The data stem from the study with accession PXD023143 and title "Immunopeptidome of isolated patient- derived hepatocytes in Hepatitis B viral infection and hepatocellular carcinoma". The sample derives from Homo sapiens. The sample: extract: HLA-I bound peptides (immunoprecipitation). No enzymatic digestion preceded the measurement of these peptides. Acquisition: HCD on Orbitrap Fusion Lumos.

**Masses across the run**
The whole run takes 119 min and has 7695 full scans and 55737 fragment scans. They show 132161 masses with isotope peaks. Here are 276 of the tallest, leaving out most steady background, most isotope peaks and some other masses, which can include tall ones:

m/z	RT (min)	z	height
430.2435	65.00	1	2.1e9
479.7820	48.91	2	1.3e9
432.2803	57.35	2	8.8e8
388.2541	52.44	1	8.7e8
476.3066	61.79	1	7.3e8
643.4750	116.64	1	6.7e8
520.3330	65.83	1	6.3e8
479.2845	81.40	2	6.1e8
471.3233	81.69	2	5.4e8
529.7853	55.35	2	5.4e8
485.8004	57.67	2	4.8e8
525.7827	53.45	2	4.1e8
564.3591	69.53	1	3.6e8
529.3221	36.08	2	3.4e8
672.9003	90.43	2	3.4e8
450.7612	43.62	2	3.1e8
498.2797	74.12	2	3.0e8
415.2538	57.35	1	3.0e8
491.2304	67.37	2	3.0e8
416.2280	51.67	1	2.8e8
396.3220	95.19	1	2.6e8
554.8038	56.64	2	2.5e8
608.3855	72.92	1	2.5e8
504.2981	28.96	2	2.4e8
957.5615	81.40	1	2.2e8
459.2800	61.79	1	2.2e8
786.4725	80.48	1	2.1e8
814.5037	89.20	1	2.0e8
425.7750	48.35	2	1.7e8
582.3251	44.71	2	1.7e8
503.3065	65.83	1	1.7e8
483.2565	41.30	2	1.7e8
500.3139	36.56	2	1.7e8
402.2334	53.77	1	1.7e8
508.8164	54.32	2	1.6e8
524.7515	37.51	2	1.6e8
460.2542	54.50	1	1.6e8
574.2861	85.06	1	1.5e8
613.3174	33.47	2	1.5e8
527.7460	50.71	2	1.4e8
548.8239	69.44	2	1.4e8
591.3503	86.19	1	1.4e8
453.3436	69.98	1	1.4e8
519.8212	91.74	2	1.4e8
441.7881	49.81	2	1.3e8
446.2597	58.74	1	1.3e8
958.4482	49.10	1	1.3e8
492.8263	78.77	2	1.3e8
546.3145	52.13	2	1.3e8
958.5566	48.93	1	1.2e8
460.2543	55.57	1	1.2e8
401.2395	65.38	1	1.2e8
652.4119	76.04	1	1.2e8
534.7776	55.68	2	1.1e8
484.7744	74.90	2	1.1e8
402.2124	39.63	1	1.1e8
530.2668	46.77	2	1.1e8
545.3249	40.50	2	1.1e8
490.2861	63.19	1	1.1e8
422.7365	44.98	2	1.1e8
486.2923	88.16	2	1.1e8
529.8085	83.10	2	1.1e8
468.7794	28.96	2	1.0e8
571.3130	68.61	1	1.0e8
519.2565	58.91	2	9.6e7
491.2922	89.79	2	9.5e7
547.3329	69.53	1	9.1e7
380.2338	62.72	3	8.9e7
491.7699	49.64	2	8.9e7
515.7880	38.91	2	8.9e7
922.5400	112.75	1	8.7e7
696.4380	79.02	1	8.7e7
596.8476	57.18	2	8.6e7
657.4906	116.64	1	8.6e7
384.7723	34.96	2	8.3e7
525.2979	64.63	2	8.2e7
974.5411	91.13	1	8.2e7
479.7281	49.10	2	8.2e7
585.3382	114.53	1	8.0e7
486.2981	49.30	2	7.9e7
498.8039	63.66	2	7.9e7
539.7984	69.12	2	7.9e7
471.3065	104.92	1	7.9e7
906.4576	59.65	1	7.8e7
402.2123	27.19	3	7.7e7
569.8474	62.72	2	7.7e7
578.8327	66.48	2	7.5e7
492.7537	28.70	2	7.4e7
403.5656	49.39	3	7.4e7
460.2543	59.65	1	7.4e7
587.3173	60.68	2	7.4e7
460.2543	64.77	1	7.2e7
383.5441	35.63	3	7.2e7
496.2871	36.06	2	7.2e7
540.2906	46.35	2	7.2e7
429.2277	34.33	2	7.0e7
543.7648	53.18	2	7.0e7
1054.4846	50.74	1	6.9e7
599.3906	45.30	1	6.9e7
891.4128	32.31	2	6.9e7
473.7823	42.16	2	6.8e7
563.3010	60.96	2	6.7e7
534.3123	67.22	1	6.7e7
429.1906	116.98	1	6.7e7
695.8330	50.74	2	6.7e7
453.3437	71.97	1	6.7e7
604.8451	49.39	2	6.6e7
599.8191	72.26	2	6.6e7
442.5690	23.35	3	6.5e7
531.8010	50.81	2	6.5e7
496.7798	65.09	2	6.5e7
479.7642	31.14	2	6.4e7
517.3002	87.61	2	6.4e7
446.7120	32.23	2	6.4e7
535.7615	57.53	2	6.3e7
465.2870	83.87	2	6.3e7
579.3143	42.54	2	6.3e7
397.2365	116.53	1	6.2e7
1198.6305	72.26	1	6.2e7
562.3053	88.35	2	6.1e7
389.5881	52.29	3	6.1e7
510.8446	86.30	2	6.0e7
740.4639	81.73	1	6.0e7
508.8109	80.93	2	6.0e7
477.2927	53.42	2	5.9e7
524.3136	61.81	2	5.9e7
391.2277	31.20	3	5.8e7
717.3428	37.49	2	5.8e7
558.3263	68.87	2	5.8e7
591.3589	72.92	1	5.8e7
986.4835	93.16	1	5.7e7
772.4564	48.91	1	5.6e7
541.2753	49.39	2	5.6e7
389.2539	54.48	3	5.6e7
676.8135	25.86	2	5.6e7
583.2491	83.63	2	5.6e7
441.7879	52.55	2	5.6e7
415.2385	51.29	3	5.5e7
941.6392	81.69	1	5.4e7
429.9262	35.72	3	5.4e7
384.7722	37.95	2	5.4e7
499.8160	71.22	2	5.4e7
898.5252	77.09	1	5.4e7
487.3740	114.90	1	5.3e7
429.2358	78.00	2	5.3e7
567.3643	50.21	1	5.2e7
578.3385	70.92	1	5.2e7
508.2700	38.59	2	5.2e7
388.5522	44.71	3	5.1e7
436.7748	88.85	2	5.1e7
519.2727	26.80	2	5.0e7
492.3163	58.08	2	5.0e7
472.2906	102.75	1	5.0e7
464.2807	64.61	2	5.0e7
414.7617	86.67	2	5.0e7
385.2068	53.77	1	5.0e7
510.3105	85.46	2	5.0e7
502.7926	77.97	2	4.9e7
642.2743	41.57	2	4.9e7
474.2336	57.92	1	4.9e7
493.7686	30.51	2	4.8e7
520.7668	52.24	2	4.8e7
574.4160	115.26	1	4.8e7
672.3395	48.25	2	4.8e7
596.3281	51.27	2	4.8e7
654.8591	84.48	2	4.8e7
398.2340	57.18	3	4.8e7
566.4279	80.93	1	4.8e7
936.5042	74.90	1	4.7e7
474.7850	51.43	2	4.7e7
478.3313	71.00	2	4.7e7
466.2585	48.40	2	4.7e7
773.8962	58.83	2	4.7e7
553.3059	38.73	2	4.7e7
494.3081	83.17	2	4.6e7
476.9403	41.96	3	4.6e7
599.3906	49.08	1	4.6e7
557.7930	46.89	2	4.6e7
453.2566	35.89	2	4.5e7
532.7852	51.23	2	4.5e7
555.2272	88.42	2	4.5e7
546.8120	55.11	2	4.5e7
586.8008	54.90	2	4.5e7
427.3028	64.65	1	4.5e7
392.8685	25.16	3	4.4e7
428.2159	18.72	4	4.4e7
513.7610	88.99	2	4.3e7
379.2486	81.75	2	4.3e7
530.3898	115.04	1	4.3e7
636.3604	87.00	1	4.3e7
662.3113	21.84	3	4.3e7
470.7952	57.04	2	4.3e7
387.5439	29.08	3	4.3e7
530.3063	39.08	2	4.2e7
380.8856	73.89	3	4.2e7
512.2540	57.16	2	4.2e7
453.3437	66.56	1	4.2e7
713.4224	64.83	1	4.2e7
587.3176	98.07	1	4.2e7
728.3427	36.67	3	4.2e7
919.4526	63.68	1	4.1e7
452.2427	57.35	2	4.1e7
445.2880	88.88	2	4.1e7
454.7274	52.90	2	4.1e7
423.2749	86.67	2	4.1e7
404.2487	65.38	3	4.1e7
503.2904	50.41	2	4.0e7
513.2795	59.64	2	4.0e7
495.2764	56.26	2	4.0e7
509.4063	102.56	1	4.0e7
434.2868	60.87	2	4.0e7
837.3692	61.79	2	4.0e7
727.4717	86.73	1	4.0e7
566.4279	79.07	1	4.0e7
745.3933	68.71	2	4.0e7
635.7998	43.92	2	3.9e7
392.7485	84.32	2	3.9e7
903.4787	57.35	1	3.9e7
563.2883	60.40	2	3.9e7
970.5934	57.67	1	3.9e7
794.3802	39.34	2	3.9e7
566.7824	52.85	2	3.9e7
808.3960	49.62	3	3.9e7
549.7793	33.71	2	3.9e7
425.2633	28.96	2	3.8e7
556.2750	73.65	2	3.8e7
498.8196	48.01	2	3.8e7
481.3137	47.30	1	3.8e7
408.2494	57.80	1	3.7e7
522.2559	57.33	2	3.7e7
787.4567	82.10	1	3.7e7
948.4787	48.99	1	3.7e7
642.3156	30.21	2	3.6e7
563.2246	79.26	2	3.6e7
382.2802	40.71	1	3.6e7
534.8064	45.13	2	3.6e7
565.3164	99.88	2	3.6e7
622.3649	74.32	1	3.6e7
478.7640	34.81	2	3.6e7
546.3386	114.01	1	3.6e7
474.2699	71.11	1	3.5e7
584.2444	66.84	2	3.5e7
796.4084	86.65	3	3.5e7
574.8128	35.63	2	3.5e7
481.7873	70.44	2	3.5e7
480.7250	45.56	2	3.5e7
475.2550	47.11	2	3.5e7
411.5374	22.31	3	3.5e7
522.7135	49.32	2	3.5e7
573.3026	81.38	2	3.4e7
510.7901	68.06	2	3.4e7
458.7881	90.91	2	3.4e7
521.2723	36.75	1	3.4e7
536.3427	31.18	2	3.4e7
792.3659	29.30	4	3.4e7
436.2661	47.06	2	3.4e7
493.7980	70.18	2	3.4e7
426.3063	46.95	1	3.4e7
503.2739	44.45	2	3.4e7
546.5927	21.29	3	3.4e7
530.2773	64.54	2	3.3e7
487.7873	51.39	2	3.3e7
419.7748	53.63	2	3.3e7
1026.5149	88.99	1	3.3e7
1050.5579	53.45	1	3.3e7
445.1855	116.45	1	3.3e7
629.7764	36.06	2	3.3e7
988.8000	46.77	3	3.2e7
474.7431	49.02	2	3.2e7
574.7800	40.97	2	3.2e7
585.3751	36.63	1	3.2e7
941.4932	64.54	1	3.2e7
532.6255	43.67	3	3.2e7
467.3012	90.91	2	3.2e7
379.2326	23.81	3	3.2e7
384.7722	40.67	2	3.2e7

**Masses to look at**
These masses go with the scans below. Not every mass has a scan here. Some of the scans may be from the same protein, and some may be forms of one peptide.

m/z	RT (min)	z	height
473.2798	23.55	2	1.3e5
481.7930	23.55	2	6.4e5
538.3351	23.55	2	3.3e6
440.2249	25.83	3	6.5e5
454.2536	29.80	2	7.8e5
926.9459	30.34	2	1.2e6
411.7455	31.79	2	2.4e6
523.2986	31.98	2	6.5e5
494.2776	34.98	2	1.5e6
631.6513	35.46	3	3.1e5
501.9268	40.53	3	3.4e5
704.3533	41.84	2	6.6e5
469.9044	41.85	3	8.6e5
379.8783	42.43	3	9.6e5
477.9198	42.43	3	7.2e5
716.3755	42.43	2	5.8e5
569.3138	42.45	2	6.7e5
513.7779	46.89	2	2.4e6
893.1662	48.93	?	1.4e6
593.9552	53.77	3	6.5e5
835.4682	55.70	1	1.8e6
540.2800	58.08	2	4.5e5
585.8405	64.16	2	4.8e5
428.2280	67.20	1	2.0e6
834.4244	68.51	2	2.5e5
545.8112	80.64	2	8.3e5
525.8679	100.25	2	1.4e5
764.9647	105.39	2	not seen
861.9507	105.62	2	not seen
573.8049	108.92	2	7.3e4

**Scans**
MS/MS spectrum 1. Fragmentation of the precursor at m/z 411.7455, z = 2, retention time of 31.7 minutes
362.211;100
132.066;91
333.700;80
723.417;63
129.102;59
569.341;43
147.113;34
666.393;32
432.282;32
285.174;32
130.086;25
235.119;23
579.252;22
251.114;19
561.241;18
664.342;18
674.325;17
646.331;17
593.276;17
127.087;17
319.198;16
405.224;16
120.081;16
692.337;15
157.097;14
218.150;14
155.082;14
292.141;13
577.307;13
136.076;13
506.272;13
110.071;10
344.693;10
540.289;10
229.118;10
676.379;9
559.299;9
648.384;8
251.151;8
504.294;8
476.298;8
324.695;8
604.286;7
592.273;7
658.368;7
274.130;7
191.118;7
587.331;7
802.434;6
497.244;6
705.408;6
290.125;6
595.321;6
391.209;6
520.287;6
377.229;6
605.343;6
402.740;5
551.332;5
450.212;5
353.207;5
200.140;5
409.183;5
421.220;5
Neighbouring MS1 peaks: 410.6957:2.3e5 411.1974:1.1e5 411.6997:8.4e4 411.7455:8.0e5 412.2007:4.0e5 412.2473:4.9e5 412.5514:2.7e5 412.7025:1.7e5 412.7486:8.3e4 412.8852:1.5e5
Interpretation: VGPHLTAK - very high
Source protein: Tumor necrosis factor alpha-induced protein 8-like protein 1 (TNFAIP8L1, Q8WVP5)
Labelled peaks: 110.07 -> immonium H, 127.09 -> internal-GP-CO, 129.10 -> a2, 130.09 -> y1-NH3, 147.11 -> y1, 155.08 -> internal-GP, 157.10 -> b2, 200.14 -> y2-H2O, 218.15 -> y2, 235.12 -> internal-PH, 251.15 -> internal-HL, 285.17 -> y5^2, 292.14 -> internal-GPH, 319.20 -> y3, 324.70 -> y6-H2O^2, 333.70 -> y6^2, 353.21 -> y7-H2O^2, 362.21 -> y7^2, 391.21 -> b4, 402.74 -> parent-H2O^2, 405.22 -> internal-GPHL, 432.28 -> y4, 476.30 -> a5, 504.29 -> b5, 520.29 -> internal-PHLTA, 551.33 -> y5-H2O, 569.34 -> y5, 587.33 -> b6-H2O, 605.34 -> b6, 648.38 -> y6-H2O, 658.37 -> b7-H2O, 666.39 -> y6, 676.38 -> b7, 705.41 -> y7-H2O, 723.42 -> y7

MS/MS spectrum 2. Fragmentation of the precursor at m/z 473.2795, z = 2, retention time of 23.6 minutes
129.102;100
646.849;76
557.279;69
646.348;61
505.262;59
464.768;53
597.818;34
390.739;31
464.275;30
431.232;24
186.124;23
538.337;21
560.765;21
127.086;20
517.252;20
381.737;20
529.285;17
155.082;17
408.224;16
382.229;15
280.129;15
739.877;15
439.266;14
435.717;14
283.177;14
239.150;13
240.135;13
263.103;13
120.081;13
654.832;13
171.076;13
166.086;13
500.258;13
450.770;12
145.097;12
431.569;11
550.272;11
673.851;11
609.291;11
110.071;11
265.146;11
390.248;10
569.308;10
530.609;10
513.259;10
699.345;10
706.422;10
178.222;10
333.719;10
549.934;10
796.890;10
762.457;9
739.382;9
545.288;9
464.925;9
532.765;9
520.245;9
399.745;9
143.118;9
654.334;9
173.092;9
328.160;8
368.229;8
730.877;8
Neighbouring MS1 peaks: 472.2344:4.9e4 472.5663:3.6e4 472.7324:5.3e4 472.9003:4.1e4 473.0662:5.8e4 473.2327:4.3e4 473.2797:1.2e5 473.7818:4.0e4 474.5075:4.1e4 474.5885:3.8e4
Interpretation: [-17.0265]-QKKAVKNF - very high
Source protein: Catalase (CAT, P04040)
Labelled peaks: 120.08 -> immonium F, 166.09 -> y1, 240.14 -> b2, 263.10 -> y2-NH3, 280.13 -> y2, 333.72 -> b6^2, 368.23 -> b3, 381.74 -> b7-H2O^2, 382.23 -> b7-NH3^2, 390.74 -> b7^2, 408.22 -> y3, 439.27 -> b4, 464.28 -> parent-H2O^2, 464.77 -> parent-NH3^2, 538.34 -> b5, 706.42 -> y6, 762.46 -> b7-H2O

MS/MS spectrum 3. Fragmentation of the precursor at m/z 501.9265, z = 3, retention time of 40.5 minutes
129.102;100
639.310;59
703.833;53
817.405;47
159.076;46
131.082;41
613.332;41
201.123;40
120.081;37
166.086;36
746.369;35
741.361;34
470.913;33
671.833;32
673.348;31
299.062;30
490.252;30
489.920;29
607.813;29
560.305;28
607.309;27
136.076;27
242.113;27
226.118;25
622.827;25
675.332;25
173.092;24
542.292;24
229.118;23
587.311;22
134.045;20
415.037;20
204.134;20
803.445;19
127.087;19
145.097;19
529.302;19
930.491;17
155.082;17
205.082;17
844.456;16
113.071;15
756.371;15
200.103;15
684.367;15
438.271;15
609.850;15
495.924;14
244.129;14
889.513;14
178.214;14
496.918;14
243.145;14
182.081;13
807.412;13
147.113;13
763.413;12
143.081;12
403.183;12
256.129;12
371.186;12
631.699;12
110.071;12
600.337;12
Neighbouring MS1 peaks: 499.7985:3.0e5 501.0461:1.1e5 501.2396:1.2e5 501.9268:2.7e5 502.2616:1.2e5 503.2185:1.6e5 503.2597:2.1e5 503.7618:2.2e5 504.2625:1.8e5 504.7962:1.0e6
Interpretation: GTTADKIAADNKLAD - very high
Source protein: Immunoglobulin G-binding protein A (spa, P38507, Staphylococcus aureus), a common contaminant
Labelled peaks: 131.08 -> a2, 134.05 -> y1, 159.08 -> b2, 205.08 -> y2, 242.11 -> b3-H2O, 495.92 -> parent-H2O^3, 542.29 -> y5-H2O, 560.31 -> y5, 587.31 -> y11^2, 622.83 -> y12^2, 673.35 -> y13^2, 675.33 -> y6, 746.37 -> y7, 817.41 -> y8, 930.49 -> y9

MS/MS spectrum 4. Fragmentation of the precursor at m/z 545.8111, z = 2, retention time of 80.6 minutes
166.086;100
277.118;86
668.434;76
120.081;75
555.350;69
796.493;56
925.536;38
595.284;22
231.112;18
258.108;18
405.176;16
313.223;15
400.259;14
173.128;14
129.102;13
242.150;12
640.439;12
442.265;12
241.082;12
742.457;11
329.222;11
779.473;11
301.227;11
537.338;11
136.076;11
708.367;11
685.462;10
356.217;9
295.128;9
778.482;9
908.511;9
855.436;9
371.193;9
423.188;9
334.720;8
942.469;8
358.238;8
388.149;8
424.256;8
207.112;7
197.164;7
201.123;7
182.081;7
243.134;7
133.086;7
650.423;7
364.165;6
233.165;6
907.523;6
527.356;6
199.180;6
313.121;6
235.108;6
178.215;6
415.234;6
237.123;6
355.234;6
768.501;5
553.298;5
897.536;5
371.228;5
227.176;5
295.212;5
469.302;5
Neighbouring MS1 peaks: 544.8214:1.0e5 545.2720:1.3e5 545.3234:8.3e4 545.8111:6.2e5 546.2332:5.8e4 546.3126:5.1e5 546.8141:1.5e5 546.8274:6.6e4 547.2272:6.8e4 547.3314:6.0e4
Interpretation: KAIELLQEF - very high
Source protein: Signal recognition particle subunit SRP72 (SRP72, O76094)
Labelled peaks: 120.08 -> immonium F, 166.09 -> y1, 199.18 -> internal-LL-CO, 227.18 -> internal-LL, 242.15 -> internal-LQ, 243.13 -> internal-IE, 258.11 -> internal-QE, 277.12 -> y2-H2O, 295.13 -> y2, 295.21 -> b3-H2O, 313.22 -> b3, 334.72 -> b6^2, 355.23 -> internal-LLQ, 356.22 -> internal-IEL, 371.19 -> internal-LQE, 405.18 -> y3-H2O, 423.19 -> y3, 424.26 -> b4-H2O, 442.27 -> b4, 469.30 -> internal-IELL, 527.36 -> a5, 537.34 -> b5-H2O, 555.35 -> b5, 640.44 -> a6, 650.42 -> b6-H2O, 668.43 -> b6, 768.50 -> a7, 778.48 -> b7-H2O, 779.47 -> b7-NH3, 796.49 -> b7, 897.54 -> a8, 907.52 -> b8-H2O, 908.51 -> b8-NH3, 925.54 -> b8

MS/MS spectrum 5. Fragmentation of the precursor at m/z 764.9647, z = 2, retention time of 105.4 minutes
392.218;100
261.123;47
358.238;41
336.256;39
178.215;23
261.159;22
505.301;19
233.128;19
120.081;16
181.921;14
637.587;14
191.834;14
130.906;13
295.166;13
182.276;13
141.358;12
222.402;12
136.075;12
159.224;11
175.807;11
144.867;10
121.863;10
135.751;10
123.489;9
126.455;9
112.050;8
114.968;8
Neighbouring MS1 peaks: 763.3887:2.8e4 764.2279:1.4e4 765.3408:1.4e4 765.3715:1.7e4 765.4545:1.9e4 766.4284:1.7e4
Interpretation: unidentified

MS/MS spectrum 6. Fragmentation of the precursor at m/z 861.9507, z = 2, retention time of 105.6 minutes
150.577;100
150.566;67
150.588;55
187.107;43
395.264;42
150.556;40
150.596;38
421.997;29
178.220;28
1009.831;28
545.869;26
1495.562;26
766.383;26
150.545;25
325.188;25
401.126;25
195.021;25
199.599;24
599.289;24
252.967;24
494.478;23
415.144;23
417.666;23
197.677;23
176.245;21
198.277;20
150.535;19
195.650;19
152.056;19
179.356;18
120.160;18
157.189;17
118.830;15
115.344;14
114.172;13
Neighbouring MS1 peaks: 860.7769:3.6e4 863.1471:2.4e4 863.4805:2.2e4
Interpretation: unidentified

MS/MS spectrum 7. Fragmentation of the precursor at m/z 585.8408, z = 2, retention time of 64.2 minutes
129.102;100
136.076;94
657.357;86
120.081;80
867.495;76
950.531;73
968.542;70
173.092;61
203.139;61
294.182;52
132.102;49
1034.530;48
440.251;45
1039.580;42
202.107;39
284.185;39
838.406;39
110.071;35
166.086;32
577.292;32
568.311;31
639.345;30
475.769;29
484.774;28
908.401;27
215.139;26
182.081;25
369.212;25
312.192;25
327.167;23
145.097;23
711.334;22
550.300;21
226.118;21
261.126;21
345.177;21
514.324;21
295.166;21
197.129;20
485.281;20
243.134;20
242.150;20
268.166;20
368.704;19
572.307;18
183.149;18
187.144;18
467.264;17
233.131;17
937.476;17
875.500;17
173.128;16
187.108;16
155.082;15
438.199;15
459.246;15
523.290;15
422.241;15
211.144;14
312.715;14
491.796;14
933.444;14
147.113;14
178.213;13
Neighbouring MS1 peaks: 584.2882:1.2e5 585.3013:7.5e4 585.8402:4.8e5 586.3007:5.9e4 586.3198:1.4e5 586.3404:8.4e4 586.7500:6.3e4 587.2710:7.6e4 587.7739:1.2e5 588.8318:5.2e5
Interpretation: KVAEQTPLTAL - high
Source protein: Aldehyde dehydrogenase, mitochondrial (ALDH2, P05091)
Labelled peaks: 132.10 -> y1, 203.14 -> y2, 211.14 -> b2-NH3, 294.18 -> internal-TPL-H2O, 312.19 -> internal-TPL, 327.17 -> internal-QTP, 368.70 -> b7-H2O^2, 440.25 -> internal-QTPL, 475.77 -> b9-H2O^2, 484.77 -> b9^2, 514.32 -> y5, 639.35 -> b6-H2O, 657.36 -> b6, 867.50 -> b8, 950.53 -> b9-H2O, 968.54 -> b9, 1039.58 -> b10

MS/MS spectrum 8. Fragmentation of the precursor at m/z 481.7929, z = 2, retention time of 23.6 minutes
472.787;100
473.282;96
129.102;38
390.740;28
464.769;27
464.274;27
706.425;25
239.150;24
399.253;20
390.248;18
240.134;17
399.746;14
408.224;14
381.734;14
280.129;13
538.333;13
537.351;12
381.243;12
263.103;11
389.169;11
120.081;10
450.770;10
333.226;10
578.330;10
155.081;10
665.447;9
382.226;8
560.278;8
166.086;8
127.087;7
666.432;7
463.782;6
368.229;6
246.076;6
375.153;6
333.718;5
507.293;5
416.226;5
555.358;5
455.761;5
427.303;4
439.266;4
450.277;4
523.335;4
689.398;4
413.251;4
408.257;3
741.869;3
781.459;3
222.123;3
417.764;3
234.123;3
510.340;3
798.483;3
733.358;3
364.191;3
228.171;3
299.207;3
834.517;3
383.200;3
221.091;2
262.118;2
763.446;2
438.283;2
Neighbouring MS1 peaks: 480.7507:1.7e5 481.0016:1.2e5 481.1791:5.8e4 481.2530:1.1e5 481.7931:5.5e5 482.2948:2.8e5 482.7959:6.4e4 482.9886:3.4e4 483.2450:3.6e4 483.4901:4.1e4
Against scan 2, the neutral mass is about 17.03 Da heavier. Shared peaks include scan 2's y1, y2, y3 and y6. Moved by the same mass, divided by the ion's charge: scan 2's b5 to 555.36, b7^2 to 399.25.
Interpretation: QKKAVKNF - very high
Source protein: Catalase (CAT, P04040)
Labelled peaks: 120.08 -> immonium F, 166.09 -> y1, 228.17 -> internal-VK, 239.15 -> b2-H2O, 240.13 -> b2-NH3, 262.12 -> y2-H2O, 263.10 -> y2-NH3, 280.13 -> y2, 299.21 -> internal-KAV, 333.23 -> b6-H2O^2, 333.72 -> b6-NH3^2, 368.23 -> b3-NH3, 390.25 -> b7-H2O^2, 390.74 -> b7-NH3^2, 399.25 -> b7^2, 408.22 -> y3, 413.25 -> internal-AVKN, 417.76 -> y7^2, 427.30 -> internal-KKAV, 438.28 -> b4-H2O, 439.27 -> b4-NH3, 472.79 -> parent-H2O^2, 473.28 -> parent-NH3^2, 507.29 -> y4, 537.35 -> b5-H2O, 538.33 -> b5-NH3, 555.36 -> b5, 578.33 -> y5, 665.45 -> b6-H2O, 666.43 -> b6-NH3, 689.40 -> y6-NH3, 706.43 -> y6, 834.52 -> y7

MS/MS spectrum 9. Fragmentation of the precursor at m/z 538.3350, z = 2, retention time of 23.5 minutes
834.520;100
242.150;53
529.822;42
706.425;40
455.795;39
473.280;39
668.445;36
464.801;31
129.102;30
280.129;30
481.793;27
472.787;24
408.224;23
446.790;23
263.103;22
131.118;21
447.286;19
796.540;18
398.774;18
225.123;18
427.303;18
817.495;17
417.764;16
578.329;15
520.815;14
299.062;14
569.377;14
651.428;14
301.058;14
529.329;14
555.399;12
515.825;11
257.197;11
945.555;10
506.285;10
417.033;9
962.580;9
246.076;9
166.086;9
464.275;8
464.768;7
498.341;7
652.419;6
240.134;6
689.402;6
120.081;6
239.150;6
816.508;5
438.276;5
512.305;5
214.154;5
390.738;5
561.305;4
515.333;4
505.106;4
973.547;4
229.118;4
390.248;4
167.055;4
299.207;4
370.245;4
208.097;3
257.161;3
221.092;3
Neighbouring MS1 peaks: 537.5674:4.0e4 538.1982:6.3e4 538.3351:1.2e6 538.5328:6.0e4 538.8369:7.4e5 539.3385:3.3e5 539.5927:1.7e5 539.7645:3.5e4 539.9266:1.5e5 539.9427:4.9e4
Relative to scan 8, this peptide measures about 113.08 Da heavier. The peaks in common include that scan's y1, y2, y3, y5, y6, y7 and y7^2. Moved by the same mass, divided by the ion's charge: scan 8's b5 to 668.45 (b6 here), b7^2 to 455.80 (b8^2 here).
Interpretation: IQKKAVKNF - very high
Source protein: Catalase (CAT, P04040)
Labelled peaks: 120.08 -> immonium F, 166.09 -> y1, 214.15 -> a2, 225.12 -> b2-NH3, 242.15 -> b2, 257.16 -> internal-QK, 257.20 -> internal-KK, 263.10 -> y2-NH3, 280.13 -> y2, 299.21 -> internal-KAV, 370.25 -> b3, 398.77 -> b7^2, 408.22 -> y3, 417.76 -> y7^2, 427.30 -> internal-KKAV, 446.79 -> b8-H2O^2, 447.29 -> b8-NH3^2, 455.80 -> b8^2, 473.28 -> y8-NH3^2, 481.79 -> y8^2, 498.34 -> b4, 529.33 -> parent-H2O^2, 529.82 -> parent-NH3^2, 561.31 -> y5-NH3, 569.38 -> b5, 578.33 -> y5, 668.45 -> b6, 689.40 -> y6-NH3, 706.43 -> y6, 796.54 -> b7, 817.50 -> y7-NH3, 834.52 -> y7, 945.56 -> y8-NH3, 962.58 -> y8

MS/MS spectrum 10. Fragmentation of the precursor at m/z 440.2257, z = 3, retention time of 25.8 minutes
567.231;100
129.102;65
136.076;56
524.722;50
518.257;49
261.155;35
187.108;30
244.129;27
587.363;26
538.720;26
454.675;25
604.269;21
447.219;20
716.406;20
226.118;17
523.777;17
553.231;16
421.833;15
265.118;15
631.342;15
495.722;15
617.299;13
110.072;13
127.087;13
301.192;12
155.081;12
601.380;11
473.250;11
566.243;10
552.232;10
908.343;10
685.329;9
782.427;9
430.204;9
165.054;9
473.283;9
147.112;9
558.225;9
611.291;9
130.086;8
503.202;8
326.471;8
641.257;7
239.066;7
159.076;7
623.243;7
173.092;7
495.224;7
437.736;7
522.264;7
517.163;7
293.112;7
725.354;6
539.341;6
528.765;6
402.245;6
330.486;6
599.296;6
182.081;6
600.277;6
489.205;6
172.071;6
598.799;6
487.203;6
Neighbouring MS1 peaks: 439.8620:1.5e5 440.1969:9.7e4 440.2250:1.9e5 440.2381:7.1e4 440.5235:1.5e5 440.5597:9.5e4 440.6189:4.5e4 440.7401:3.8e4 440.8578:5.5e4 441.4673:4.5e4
Interpretation: NGTTADKIAADNK - very high
Source protein: Immunoglobulin G-binding protein A (spa, P38507, Staphylococcus aureus), a common contaminant
Labelled peaks: 129.10 -> y1-H2O, 130.09 -> y1-NH3, 147.11 -> y1, 172.07 -> b2, 244.13 -> y2-NH3, 261.16 -> y2, 437.74 -> y8^2, 447.22 -> y4, 473.25 -> y9^2, 518.26 -> y5, 523.78 -> y10^2, 631.34 -> y6

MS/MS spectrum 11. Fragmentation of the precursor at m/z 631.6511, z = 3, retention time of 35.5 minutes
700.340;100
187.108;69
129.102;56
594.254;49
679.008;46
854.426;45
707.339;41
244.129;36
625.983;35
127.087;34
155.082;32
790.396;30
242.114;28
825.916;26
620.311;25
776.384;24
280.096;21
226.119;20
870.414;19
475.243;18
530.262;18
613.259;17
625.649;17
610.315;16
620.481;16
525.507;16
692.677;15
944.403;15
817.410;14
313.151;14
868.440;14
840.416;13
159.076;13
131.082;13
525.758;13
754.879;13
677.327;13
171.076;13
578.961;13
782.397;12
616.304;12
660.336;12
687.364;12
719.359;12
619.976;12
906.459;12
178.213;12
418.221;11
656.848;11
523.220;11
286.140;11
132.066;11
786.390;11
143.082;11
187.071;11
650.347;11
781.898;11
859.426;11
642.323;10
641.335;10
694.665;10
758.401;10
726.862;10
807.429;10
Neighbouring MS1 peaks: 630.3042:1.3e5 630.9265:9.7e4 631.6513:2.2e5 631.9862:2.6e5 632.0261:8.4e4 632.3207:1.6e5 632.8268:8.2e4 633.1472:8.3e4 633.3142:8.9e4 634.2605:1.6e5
Relative to scan 3, the neutral mass is about 389.17 Da heavier. The peaks in common include that scan's b2. Shifted by that mass, divided by the ion's charge: that scan's y1 to 523.22 (y4 here), y2 to 594.25 (y5 here), y11^2 to 781.90 (y14^2 here), y12^2 to 817.41 (y15^2 here).
Interpretation: GTTADKIAADNKLADKNM[+15.9949] - very high
Source protein: Immunoglobulin G-binding protein A (spa, P38507, Staphylococcus aureus), a common contaminant
Labelled peaks: 131.08 -> a2, 159.08 -> b2, 242.11 -> b3-H2O, 280.10 -> y2, 313.15 -> b4-H2O, 418.22 -> y7^2, 475.24 -> y8^2, 523.22 -> y4, 578.96 -> y16^3, 594.25 -> y5, 610.32 -> parent-CH4SO^3, 625.65 -> parent-H2O^3, 625.98 -> parent-NH3^3, 641.34 -> b13-H2O^2, 650.35 -> b13^2, 660.34 -> y12^2, 687.36 -> b7, 707.34 -> y6, 758.40 -> b8, 781.90 -> y14^2, 782.40 -> y14^2 iso1, 807.43 -> b16^2, 817.41 -> y15^2, 859.43 -> y16-NH3^2

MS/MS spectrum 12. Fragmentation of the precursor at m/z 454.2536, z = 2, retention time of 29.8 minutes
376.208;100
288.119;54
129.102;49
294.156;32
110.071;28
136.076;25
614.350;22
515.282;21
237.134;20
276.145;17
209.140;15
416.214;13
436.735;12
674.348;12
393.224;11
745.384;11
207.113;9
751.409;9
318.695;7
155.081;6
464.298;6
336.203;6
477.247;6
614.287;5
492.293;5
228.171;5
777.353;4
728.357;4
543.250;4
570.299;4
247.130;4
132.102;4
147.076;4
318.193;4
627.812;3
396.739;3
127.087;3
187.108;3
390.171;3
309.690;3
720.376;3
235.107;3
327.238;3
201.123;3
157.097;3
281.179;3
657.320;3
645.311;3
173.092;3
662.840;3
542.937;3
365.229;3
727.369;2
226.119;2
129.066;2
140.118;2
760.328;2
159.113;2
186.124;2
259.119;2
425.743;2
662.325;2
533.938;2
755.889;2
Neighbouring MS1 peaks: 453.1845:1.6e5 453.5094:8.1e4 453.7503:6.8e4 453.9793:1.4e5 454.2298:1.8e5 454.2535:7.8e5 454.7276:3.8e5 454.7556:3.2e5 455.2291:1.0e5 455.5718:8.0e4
Interpretation: GVHVVKPGD - very high
Source protein: Immunoglobulin G-binding protein A (spa, P38507, Staphylococcus aureus), a common contaminant
Labelled peaks: 110.07 -> immonium H, 127.09 -> internal-PG-CO, 129.10 -> a2, 155.08 -> internal-PG, 157.10 -> b2, 209.14 -> internal-VH-CO, 228.17 -> internal-VK, 237.13 -> internal-VH, 276.15 -> b3-H2O, 288.12 -> y3, 294.16 -> b3, 327.24 -> internal-VVK, 336.20 -> internal-VHV, 365.23 -> a4, 376.21 -> y7^2, 393.22 -> b4, 416.21 -> y4, 425.74 -> y8^2, 464.30 -> a5, 492.29 -> b5, 515.28 -> y5, 614.35 -> y6, 751.41 -> y7

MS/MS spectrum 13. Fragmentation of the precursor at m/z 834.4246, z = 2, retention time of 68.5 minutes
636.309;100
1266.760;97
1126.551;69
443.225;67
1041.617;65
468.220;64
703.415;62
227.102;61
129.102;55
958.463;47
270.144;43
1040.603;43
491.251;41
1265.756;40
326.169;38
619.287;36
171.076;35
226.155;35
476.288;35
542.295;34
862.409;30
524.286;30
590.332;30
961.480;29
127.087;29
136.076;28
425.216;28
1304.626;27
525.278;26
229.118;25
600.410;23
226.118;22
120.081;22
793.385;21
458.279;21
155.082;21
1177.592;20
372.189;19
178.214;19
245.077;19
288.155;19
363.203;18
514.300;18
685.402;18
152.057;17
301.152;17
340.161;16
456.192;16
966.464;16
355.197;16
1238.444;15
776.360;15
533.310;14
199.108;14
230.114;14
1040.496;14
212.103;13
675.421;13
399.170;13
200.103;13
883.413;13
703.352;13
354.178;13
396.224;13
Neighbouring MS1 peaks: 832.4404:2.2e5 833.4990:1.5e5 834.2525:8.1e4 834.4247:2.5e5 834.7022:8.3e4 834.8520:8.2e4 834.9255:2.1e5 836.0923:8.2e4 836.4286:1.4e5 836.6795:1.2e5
Interpretation: AATQAVPAPNQQPEVF - high
Source protein: Aldehyde dehydrogenase, mitochondrial (ALDH2, P05091)
Labelled peaks: 120.08 -> immonium F, 226.12 -> b3-H2O, 301.15 -> internal-ATQ, 326.17 -> internal-PEV, 340.16 -> internal-PNQ, 354.18 -> b4-H2O, 372.19 -> b4, 396.22 -> internal-QAVP, 425.22 -> b5-H2O, 443.23 -> b5, 468.22 -> internal-PNQQ, 491.25 -> y4, 514.30 -> a6, 524.29 -> b6-H2O, 542.30 -> b6, 636.31 -> internal-PAPNQQ, 958.46 -> y8, 1126.55 -> y10, 1177.59 -> b12

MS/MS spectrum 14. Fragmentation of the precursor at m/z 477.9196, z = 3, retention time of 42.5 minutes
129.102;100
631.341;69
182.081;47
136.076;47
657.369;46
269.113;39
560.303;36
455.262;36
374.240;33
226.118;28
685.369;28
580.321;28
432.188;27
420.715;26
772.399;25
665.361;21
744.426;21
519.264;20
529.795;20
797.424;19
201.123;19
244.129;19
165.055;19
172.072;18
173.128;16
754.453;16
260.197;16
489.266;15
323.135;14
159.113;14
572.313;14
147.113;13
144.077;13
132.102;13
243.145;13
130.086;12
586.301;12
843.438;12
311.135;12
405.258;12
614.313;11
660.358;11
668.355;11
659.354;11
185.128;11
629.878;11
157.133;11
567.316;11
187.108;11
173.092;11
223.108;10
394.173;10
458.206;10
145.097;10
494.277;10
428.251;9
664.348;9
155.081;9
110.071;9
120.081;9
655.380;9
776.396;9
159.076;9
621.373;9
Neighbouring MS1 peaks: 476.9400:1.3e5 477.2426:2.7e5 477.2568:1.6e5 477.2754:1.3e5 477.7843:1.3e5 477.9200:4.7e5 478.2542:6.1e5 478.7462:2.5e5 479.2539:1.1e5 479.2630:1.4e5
Relative to scan 10, the neutral mass is about 113.08 Da heavier. Recurring here: scan 10's b2. Moved by the same mass: scan 10's y1 to 260.20 (y2 here), y2 to 374.24 (y3 here), y4 to 560.30 (y5 here), y5 to 631.34 (y6 here), y6 to 744.43 (y7 here).
Interpretation: NGTTADKIAADNKL - very high
Source protein: Immunoglobulin G-binding protein A (spa, P38507, Staphylococcus aureus), a common contaminant
Labelled peaks: 132.10 -> y1, 144.08 -> a2, 172.07 -> b2, 260.20 -> y2, 374.24 -> y3, 428.25 -> y8-NH3^2, 489.27 -> y4, 494.28 -> y9^2, 529.80 -> y10^2, 560.30 -> y5, 580.32 -> y11^2, 614.31 -> y6-NH3, 631.34 -> y6, 659.35 -> y13^2, 744.43 -> y7

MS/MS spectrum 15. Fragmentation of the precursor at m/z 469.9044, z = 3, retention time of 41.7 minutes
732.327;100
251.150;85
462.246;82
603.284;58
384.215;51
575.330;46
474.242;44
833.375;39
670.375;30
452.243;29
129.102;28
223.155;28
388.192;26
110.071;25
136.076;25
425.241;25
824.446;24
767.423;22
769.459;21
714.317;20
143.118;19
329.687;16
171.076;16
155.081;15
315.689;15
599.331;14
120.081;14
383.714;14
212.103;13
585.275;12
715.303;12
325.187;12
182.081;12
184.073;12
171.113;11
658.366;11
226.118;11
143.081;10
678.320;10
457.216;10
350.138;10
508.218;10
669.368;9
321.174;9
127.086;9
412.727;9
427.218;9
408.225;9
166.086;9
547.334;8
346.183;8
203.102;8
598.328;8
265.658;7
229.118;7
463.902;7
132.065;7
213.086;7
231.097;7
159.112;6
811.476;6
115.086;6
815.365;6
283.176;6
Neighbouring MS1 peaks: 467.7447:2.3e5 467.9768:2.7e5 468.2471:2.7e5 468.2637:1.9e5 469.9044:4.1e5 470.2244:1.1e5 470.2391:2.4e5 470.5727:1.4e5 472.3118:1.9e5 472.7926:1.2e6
Interpretation: HLPNLTEEQRNG - very high
Source protein: Immunoglobulin G-binding protein A (spa, P38507, Staphylococcus aureus), a common contaminant
Labelled peaks: 110.07 -> immonium H, 203.10 -> internal-TE-CO, 212.10 -> internal-PN, 213.09 -> internal-TE-H2O, 223.16 -> a2, 231.10 -> internal-TE, 251.15 -> b2, 325.19 -> internal-LPN, 329.69 -> b6-H2O^2, 346.18 -> y3, 457.22 -> y4-NH3, 462.25 -> b4, 463.90 -> parent-H2O^3, 474.24 -> y4, 547.33 -> a5, 575.33 -> b5, 585.28 -> y5-H2O, 603.28 -> y5, 658.37 -> b6-H2O, 714.32 -> y6-H2O, 715.30 -> y6-NH3, 732.33 -> y6, 815.37 -> y7-H2O, 833.38 -> y7

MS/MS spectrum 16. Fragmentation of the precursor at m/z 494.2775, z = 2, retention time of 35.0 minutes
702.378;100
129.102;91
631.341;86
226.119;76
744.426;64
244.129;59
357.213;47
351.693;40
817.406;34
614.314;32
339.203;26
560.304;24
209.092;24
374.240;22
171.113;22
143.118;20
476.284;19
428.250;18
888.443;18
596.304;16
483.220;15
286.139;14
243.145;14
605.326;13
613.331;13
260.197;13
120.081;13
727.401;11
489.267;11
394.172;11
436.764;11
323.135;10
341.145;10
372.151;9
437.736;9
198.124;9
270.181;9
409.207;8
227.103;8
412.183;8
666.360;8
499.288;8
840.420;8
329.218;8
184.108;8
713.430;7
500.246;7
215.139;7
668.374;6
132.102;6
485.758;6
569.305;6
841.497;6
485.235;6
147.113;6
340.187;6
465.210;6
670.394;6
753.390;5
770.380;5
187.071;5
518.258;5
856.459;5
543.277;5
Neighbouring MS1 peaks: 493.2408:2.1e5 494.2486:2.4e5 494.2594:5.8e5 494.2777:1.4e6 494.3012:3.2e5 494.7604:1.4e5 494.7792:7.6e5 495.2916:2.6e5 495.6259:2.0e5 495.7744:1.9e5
Compared with scan 14, this peptide measures about 444.20 Da lighter. Shared peaks include that scan's y1, y2, y3, y4, y5, y6 and y7.
Interpretation: DKIAADNKL - very high
Source protein: Immunoglobulin G-binding protein A (spa, P38507, Staphylococcus aureus), a common contaminant
Labelled peaks: 132.10 -> y1, 187.07 -> internal-AD, 226.12 -> b2-H2O, 227.10 -> b2-NH3, 243.15 -> internal-NK, 244.13 -> b2, 260.20 -> y2, 329.22 -> a3, 339.20 -> b3-H2O, 340.19 -> b3-NH3, 357.21 -> b3, 372.15 -> internal-AADN, 374.24 -> y3, 428.25 -> b4, 436.76 -> y8^2, 489.27 -> y4, 499.29 -> b5, 543.28 -> y5-NH3, 560.30 -> y5, 596.30 -> b6-H2O, 613.33 -> y6-H2O, 614.31 -> b6, 631.34 -> y6, 727.40 -> y7-NH3, 744.43 -> y7, 856.46 -> b8
Probable second peptide in the scan: VADPETRTV (2+), giving 171.11 -> b2, 286.14 -> b3, 476.28 -> y4, 605.33 -> y5, 702.38 -> y6, 817.41 -> y7, 888.44 -> y8

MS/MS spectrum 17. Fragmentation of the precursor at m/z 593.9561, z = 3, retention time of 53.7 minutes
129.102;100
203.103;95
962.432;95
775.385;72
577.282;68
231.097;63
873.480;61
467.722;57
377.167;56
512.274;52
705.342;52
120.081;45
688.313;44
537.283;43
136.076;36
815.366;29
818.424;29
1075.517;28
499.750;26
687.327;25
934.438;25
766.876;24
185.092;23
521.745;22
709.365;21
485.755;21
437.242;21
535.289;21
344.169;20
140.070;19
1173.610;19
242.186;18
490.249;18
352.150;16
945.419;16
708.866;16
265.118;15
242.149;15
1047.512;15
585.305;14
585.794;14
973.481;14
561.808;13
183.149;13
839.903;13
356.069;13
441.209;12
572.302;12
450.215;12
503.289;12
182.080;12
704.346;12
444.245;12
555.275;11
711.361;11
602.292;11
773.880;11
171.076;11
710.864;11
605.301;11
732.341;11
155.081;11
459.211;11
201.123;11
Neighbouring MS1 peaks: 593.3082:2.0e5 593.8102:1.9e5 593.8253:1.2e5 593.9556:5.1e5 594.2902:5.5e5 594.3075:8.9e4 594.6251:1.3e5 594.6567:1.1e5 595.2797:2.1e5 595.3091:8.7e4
Interpretation: TEEQRNGFIQSLKDD - very high
Source protein: Immunoglobulin G-binding protein A (spa, P38507, Staphylococcus aureus), a common contaminant
Labelled peaks: 120.08 -> immonium F, 201.12 -> internal-SL, 203.10 -> a2, 231.10 -> b2, 242.15 -> internal-IQ, 242.19 -> internal-LK, 344.17 -> y6-H2O^2, 377.17 -> y3, 444.25 -> internal-SLKD, 490.25 -> y4, 577.28 -> y5, 602.29 -> b10^2, 687.33 -> y6-H2O, 688.31 -> y6-NH3, 705.34 -> y6, 710.86 -> y12^2, 711.36 -> y12^2 iso1, 766.88 -> y13-NH3^2, 775.39 -> y13^2, 815.37 -> b7, 818.42 -> y7, 839.90 -> y14^2, 934.44 -> a8, 962.43 -> b8, 1075.52 -> b9

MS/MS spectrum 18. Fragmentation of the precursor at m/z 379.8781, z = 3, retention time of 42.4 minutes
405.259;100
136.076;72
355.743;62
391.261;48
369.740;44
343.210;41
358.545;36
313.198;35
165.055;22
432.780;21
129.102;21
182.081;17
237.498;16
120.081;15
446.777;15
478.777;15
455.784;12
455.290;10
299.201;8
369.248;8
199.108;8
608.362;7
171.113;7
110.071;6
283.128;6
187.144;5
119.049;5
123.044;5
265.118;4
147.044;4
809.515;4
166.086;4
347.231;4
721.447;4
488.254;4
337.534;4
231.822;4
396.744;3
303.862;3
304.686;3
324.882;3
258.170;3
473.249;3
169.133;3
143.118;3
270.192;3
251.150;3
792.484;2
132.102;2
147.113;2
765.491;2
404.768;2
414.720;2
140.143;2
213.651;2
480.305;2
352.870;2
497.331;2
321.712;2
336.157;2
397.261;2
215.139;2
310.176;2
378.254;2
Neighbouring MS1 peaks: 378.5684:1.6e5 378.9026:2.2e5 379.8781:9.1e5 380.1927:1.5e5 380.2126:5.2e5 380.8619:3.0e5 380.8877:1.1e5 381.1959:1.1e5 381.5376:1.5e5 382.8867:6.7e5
Interpretation: RLRAQIAM[+15.9949]Y - very high
Source protein: Kinesin-like protein KIFC3 (KIFC3, Q9BVG8)
Labelled peaks: 136.08 -> immonium Y, 182.08 -> y1, 213.65 -> b3^2, 265.12 -> y2-CH4SO, 270.19 -> b2, 304.69 -> b5-NH3^2, 313.20 -> b5^2, 336.16 -> y3-CH4SO, 358.55 -> parent-CH4SO^3, 369.74 -> b6^2, 396.74 -> b7-NH3^2, 405.26 -> b7^2, 478.78 -> b8^2, 480.31 -> b4-NH3, 497.33 -> b4, 608.36 -> b5-NH3, 721.45 -> b6-NH3, 792.48 -> b7-NH3, 809.52 -> b7

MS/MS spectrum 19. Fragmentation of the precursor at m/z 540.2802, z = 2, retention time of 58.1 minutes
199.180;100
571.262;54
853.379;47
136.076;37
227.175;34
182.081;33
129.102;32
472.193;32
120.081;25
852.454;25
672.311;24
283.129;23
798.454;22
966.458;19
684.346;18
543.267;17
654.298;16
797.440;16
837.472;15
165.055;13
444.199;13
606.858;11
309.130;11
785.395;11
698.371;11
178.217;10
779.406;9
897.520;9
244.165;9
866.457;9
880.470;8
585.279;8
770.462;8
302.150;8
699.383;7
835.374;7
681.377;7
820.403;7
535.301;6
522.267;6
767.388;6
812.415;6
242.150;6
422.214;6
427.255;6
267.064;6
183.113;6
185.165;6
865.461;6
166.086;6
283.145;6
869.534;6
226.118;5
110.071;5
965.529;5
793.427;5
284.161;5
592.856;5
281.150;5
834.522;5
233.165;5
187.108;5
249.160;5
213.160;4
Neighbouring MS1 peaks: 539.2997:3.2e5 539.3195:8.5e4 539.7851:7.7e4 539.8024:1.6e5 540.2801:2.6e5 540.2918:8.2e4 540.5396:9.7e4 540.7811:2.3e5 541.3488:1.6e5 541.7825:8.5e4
Interpretation: ILGGGHYVTY - high
Source protein: Ubiquitin carboxyl-terminal hydrolase 32 (USP32, Q8NFA0)
Labelled peaks: 110.07 -> immonium H, 136.08 -> immonium Y, 182.08 -> y1, 199.18 -> a2, 227.18 -> b2, 283.13 -> y2, 309.13 -> internal-GGGH, 535.30 -> b6, 698.37 -> b7, 779.41 -> b8-H2O, 797.44 -> b8, 835.37 -> y8-H2O, 853.38 -> y8, 880.47 -> b9-H2O, 966.46 -> y9

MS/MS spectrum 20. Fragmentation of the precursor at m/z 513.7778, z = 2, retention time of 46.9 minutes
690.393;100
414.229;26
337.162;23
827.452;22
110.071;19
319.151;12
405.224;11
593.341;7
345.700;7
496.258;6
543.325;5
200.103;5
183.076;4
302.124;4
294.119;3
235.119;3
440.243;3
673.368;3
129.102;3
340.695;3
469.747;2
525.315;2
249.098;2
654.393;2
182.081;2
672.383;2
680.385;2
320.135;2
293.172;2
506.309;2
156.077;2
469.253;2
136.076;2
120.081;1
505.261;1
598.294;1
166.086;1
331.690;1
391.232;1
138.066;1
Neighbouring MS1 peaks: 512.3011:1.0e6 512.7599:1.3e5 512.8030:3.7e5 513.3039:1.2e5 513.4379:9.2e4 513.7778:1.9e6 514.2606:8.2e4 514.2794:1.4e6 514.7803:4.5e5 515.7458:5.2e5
Interpretation: AQHPSALRF - very high
Source protein: Integrator complex assembly factor BRAT1 (BRAT1, Q6PJG6)
Labelled peaks: 110.07 -> immonium H, 120.08 -> immonium F, 166.09 -> y1, 183.08 -> b2-NH3, 200.10 -> b2, 235.12 -> internal-HP, 319.15 -> b3-H2O, 320.14 -> b3-NH3, 337.16 -> b3, 345.70 -> y6^2, 405.22 -> y7-H2O^2, 414.23 -> y7^2, 469.25 -> y8-H2O^2, 469.75 -> y8-NH3^2, 505.26 -> parent-NH3^2, 506.31 -> y4, 525.32 -> internal-PSALR, 593.34 -> y5, 672.38 -> y6-H2O, 673.37 -> y6-NH3, 690.39 -> y6, 827.45 -> y7

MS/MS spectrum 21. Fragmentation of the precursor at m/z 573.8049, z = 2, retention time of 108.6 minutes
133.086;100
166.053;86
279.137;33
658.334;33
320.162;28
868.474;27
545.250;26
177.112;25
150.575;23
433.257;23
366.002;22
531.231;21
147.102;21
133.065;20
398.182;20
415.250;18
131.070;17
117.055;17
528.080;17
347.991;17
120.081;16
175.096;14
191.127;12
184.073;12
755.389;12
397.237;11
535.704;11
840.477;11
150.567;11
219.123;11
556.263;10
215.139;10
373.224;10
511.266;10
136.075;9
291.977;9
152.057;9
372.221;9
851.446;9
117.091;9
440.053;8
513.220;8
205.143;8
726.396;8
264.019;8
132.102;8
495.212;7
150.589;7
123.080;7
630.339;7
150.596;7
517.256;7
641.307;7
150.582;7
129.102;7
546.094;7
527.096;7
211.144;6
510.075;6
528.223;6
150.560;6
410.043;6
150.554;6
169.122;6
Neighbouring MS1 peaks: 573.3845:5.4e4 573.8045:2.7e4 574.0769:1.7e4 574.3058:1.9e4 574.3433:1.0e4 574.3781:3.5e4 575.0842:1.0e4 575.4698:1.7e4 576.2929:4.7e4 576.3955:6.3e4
Interpretation: IPWNFPLLM[+15.9949] - very high
Source protein: Aldehyde dehydrogenase, mitochondrial (ALDH2, P05091) (or a close relative)
Labelled peaks: 120.08 -> immonium F, 166.05 -> y1, 211.14 -> b2, 215.14 -> y2-CH4SO, 279.14 -> y2, 398.18 -> internal-PWN, 511.27 -> b4, 545.25 -> internal-PWNF, 630.34 -> a5, 641.31 -> b5-NH3, 658.33 -> b5, 755.39 -> b6, 840.48 -> a7, 851.45 -> b7-NH3, 868.47 -> b7

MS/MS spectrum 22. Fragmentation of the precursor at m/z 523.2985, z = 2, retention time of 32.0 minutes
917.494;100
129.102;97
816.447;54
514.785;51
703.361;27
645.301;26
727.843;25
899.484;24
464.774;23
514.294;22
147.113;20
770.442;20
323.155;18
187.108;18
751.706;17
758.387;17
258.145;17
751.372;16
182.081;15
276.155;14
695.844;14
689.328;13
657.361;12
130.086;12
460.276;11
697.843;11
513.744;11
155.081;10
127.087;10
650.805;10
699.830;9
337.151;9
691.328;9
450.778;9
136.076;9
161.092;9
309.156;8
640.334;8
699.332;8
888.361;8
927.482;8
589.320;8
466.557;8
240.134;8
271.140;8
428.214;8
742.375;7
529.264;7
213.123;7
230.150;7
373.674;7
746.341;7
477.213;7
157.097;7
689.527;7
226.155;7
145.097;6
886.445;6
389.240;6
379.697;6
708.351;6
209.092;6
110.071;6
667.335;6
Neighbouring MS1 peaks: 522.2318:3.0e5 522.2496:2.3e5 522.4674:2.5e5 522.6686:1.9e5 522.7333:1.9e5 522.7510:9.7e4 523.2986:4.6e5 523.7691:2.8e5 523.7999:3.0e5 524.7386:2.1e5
Interpretation: KTLNEAIEK - very high
Source protein: Cap-specific mRNA (nucleoside-2'-O-)-methyltransferase 2 (CMTR2, Q8IYT2)
Labelled peaks: 129.10 -> y1-H2O, 130.09 -> y1-NH3, 147.11 -> y1, 213.12 -> b2-NH3, 230.15 -> b2, 258.15 -> y2-H2O, 276.16 -> y2, 389.24 -> y3, 428.21 -> internal-LNEA, 460.28 -> y4, 514.29 -> parent-H2O^2, 514.79 -> parent-NH3^2, 589.32 -> y5, 640.33 -> b6-NH3, 657.36 -> b6, 703.36 -> y6, 770.44 -> b7, 816.45 -> y7, 899.48 -> b8, 917.49 -> y8

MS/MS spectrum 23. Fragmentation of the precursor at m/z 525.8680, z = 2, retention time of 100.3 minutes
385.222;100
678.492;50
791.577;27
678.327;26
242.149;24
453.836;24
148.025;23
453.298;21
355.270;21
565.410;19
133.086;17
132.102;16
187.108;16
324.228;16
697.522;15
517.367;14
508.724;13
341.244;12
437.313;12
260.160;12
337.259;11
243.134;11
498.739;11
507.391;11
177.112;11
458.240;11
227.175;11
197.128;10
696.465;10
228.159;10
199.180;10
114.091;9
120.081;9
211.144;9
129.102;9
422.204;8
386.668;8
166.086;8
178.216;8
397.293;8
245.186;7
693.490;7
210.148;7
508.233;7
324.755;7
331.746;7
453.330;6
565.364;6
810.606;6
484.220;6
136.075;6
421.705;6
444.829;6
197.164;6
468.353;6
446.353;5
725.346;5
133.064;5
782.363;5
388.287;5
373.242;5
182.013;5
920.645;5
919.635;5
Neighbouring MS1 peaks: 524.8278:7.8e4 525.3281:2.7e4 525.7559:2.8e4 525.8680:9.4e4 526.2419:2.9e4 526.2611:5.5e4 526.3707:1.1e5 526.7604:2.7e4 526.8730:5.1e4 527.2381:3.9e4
Interpretation: KLIPLLLQL - high
Labelled peaks: 114.09 -> y1-H2O, 132.10 -> y1, 242.15 -> y2-H2O, 243.13 -> y2-NH3, 260.16 -> y2, 324.23 -> internal-LIP, 337.26 -> b3-H2O, 355.27 -> b3, 373.24 -> y3, 437.31 -> internal-LIPL, 565.41 -> b5, 678.49 -> b6, 696.47 -> y6, 791.58 -> b7, 919.64 -> b8, 920.65 -> b8 iso1

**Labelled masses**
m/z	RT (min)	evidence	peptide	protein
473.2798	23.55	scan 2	[-17.0265]-QKKAVKNF	CAT
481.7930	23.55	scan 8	QKKAVKNF	CAT
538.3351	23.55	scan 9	IQKKAVKNF	CAT
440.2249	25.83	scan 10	NGTTADKIAADNK	spa of Staphylococcus aureus, a contaminant
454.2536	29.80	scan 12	GVHVVKPGD	spa of Staphylococcus aureus, a contaminant
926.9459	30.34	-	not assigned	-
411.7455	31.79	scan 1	VGPHLTAK	TNFAIP8L1
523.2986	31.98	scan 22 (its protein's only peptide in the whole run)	KTLNEAIEK	CMTR2 (rests on one peptide)
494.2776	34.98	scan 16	DKIAADNKL	spa of Staphylococcus aureus, a contaminant
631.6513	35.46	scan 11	GTTADKIAADNKLADKNM[+15.9949]	spa of Staphylococcus aureus, a contaminant
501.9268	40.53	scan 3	GTTADKIAADNKLAD	spa of Staphylococcus aureus, a contaminant
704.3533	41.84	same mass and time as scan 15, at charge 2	HLPNLTEEQRNG	spa of Staphylococcus aureus, a contaminant
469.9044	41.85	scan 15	HLPNLTEEQRNG	spa of Staphylococcus aureus, a contaminant
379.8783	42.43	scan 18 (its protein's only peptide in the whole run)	RLRAQIAM[+15.9949]Y	KIFC3 (rests on one peptide)
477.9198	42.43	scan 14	NGTTADKIAADNKL	spa of Staphylococcus aureus, a contaminant
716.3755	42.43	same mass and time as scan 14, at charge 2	NGTTADKIAADNKL	spa of Staphylococcus aureus, a contaminant
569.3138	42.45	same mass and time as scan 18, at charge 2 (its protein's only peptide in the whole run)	RLRAQIAM[+15.9949]Y	KIFC3 (rests on one peptide)
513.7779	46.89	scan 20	AQHPSALRF	BRAT1
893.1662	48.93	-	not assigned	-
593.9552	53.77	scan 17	TEEQRNGFIQSLKDD	spa of Staphylococcus aureus, a contaminant
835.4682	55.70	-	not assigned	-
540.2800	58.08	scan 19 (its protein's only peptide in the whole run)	ILGGGHYVTY	USP32 (rests on one peptide)
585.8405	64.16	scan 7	KVAEQTPLTAL	ALDH2
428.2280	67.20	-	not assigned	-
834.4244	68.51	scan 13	AATQAVPAPNQQPEVF	ALDH2
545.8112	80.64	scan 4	KAIELLQEF	SRP72
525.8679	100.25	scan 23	KLIPLLLQL	-
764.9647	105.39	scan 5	not assigned	-
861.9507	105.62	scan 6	not assigned	-
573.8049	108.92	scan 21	IPWNFPLLM[+15.9949]	ALDH2 (or a close relative)

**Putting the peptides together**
- Scans 2, 8 and 9: 2 peptides of Catalase (CAT, P04040). These scans cover residues 474-482 of its 527 residues.
- Scans 3, 10, 11, 12, 14, 15, 16 and 17: 8 peptides of Immunoglobulin G-binding protein A (spa, P38507, Staphylococcus aureus), a common contaminant. These scans cover residues 287-306, 413-421 and 430-448 of its 508 residues.
- Scans 7, 13 and 21: 3 peptides of Aldehyde dehydrogenase, mitochondrial (ALDH2, P05091). These scans cover residues 20-35, 183-191 and 209-219 of its 517 residues. 1 of the peptides could also come from a close relative.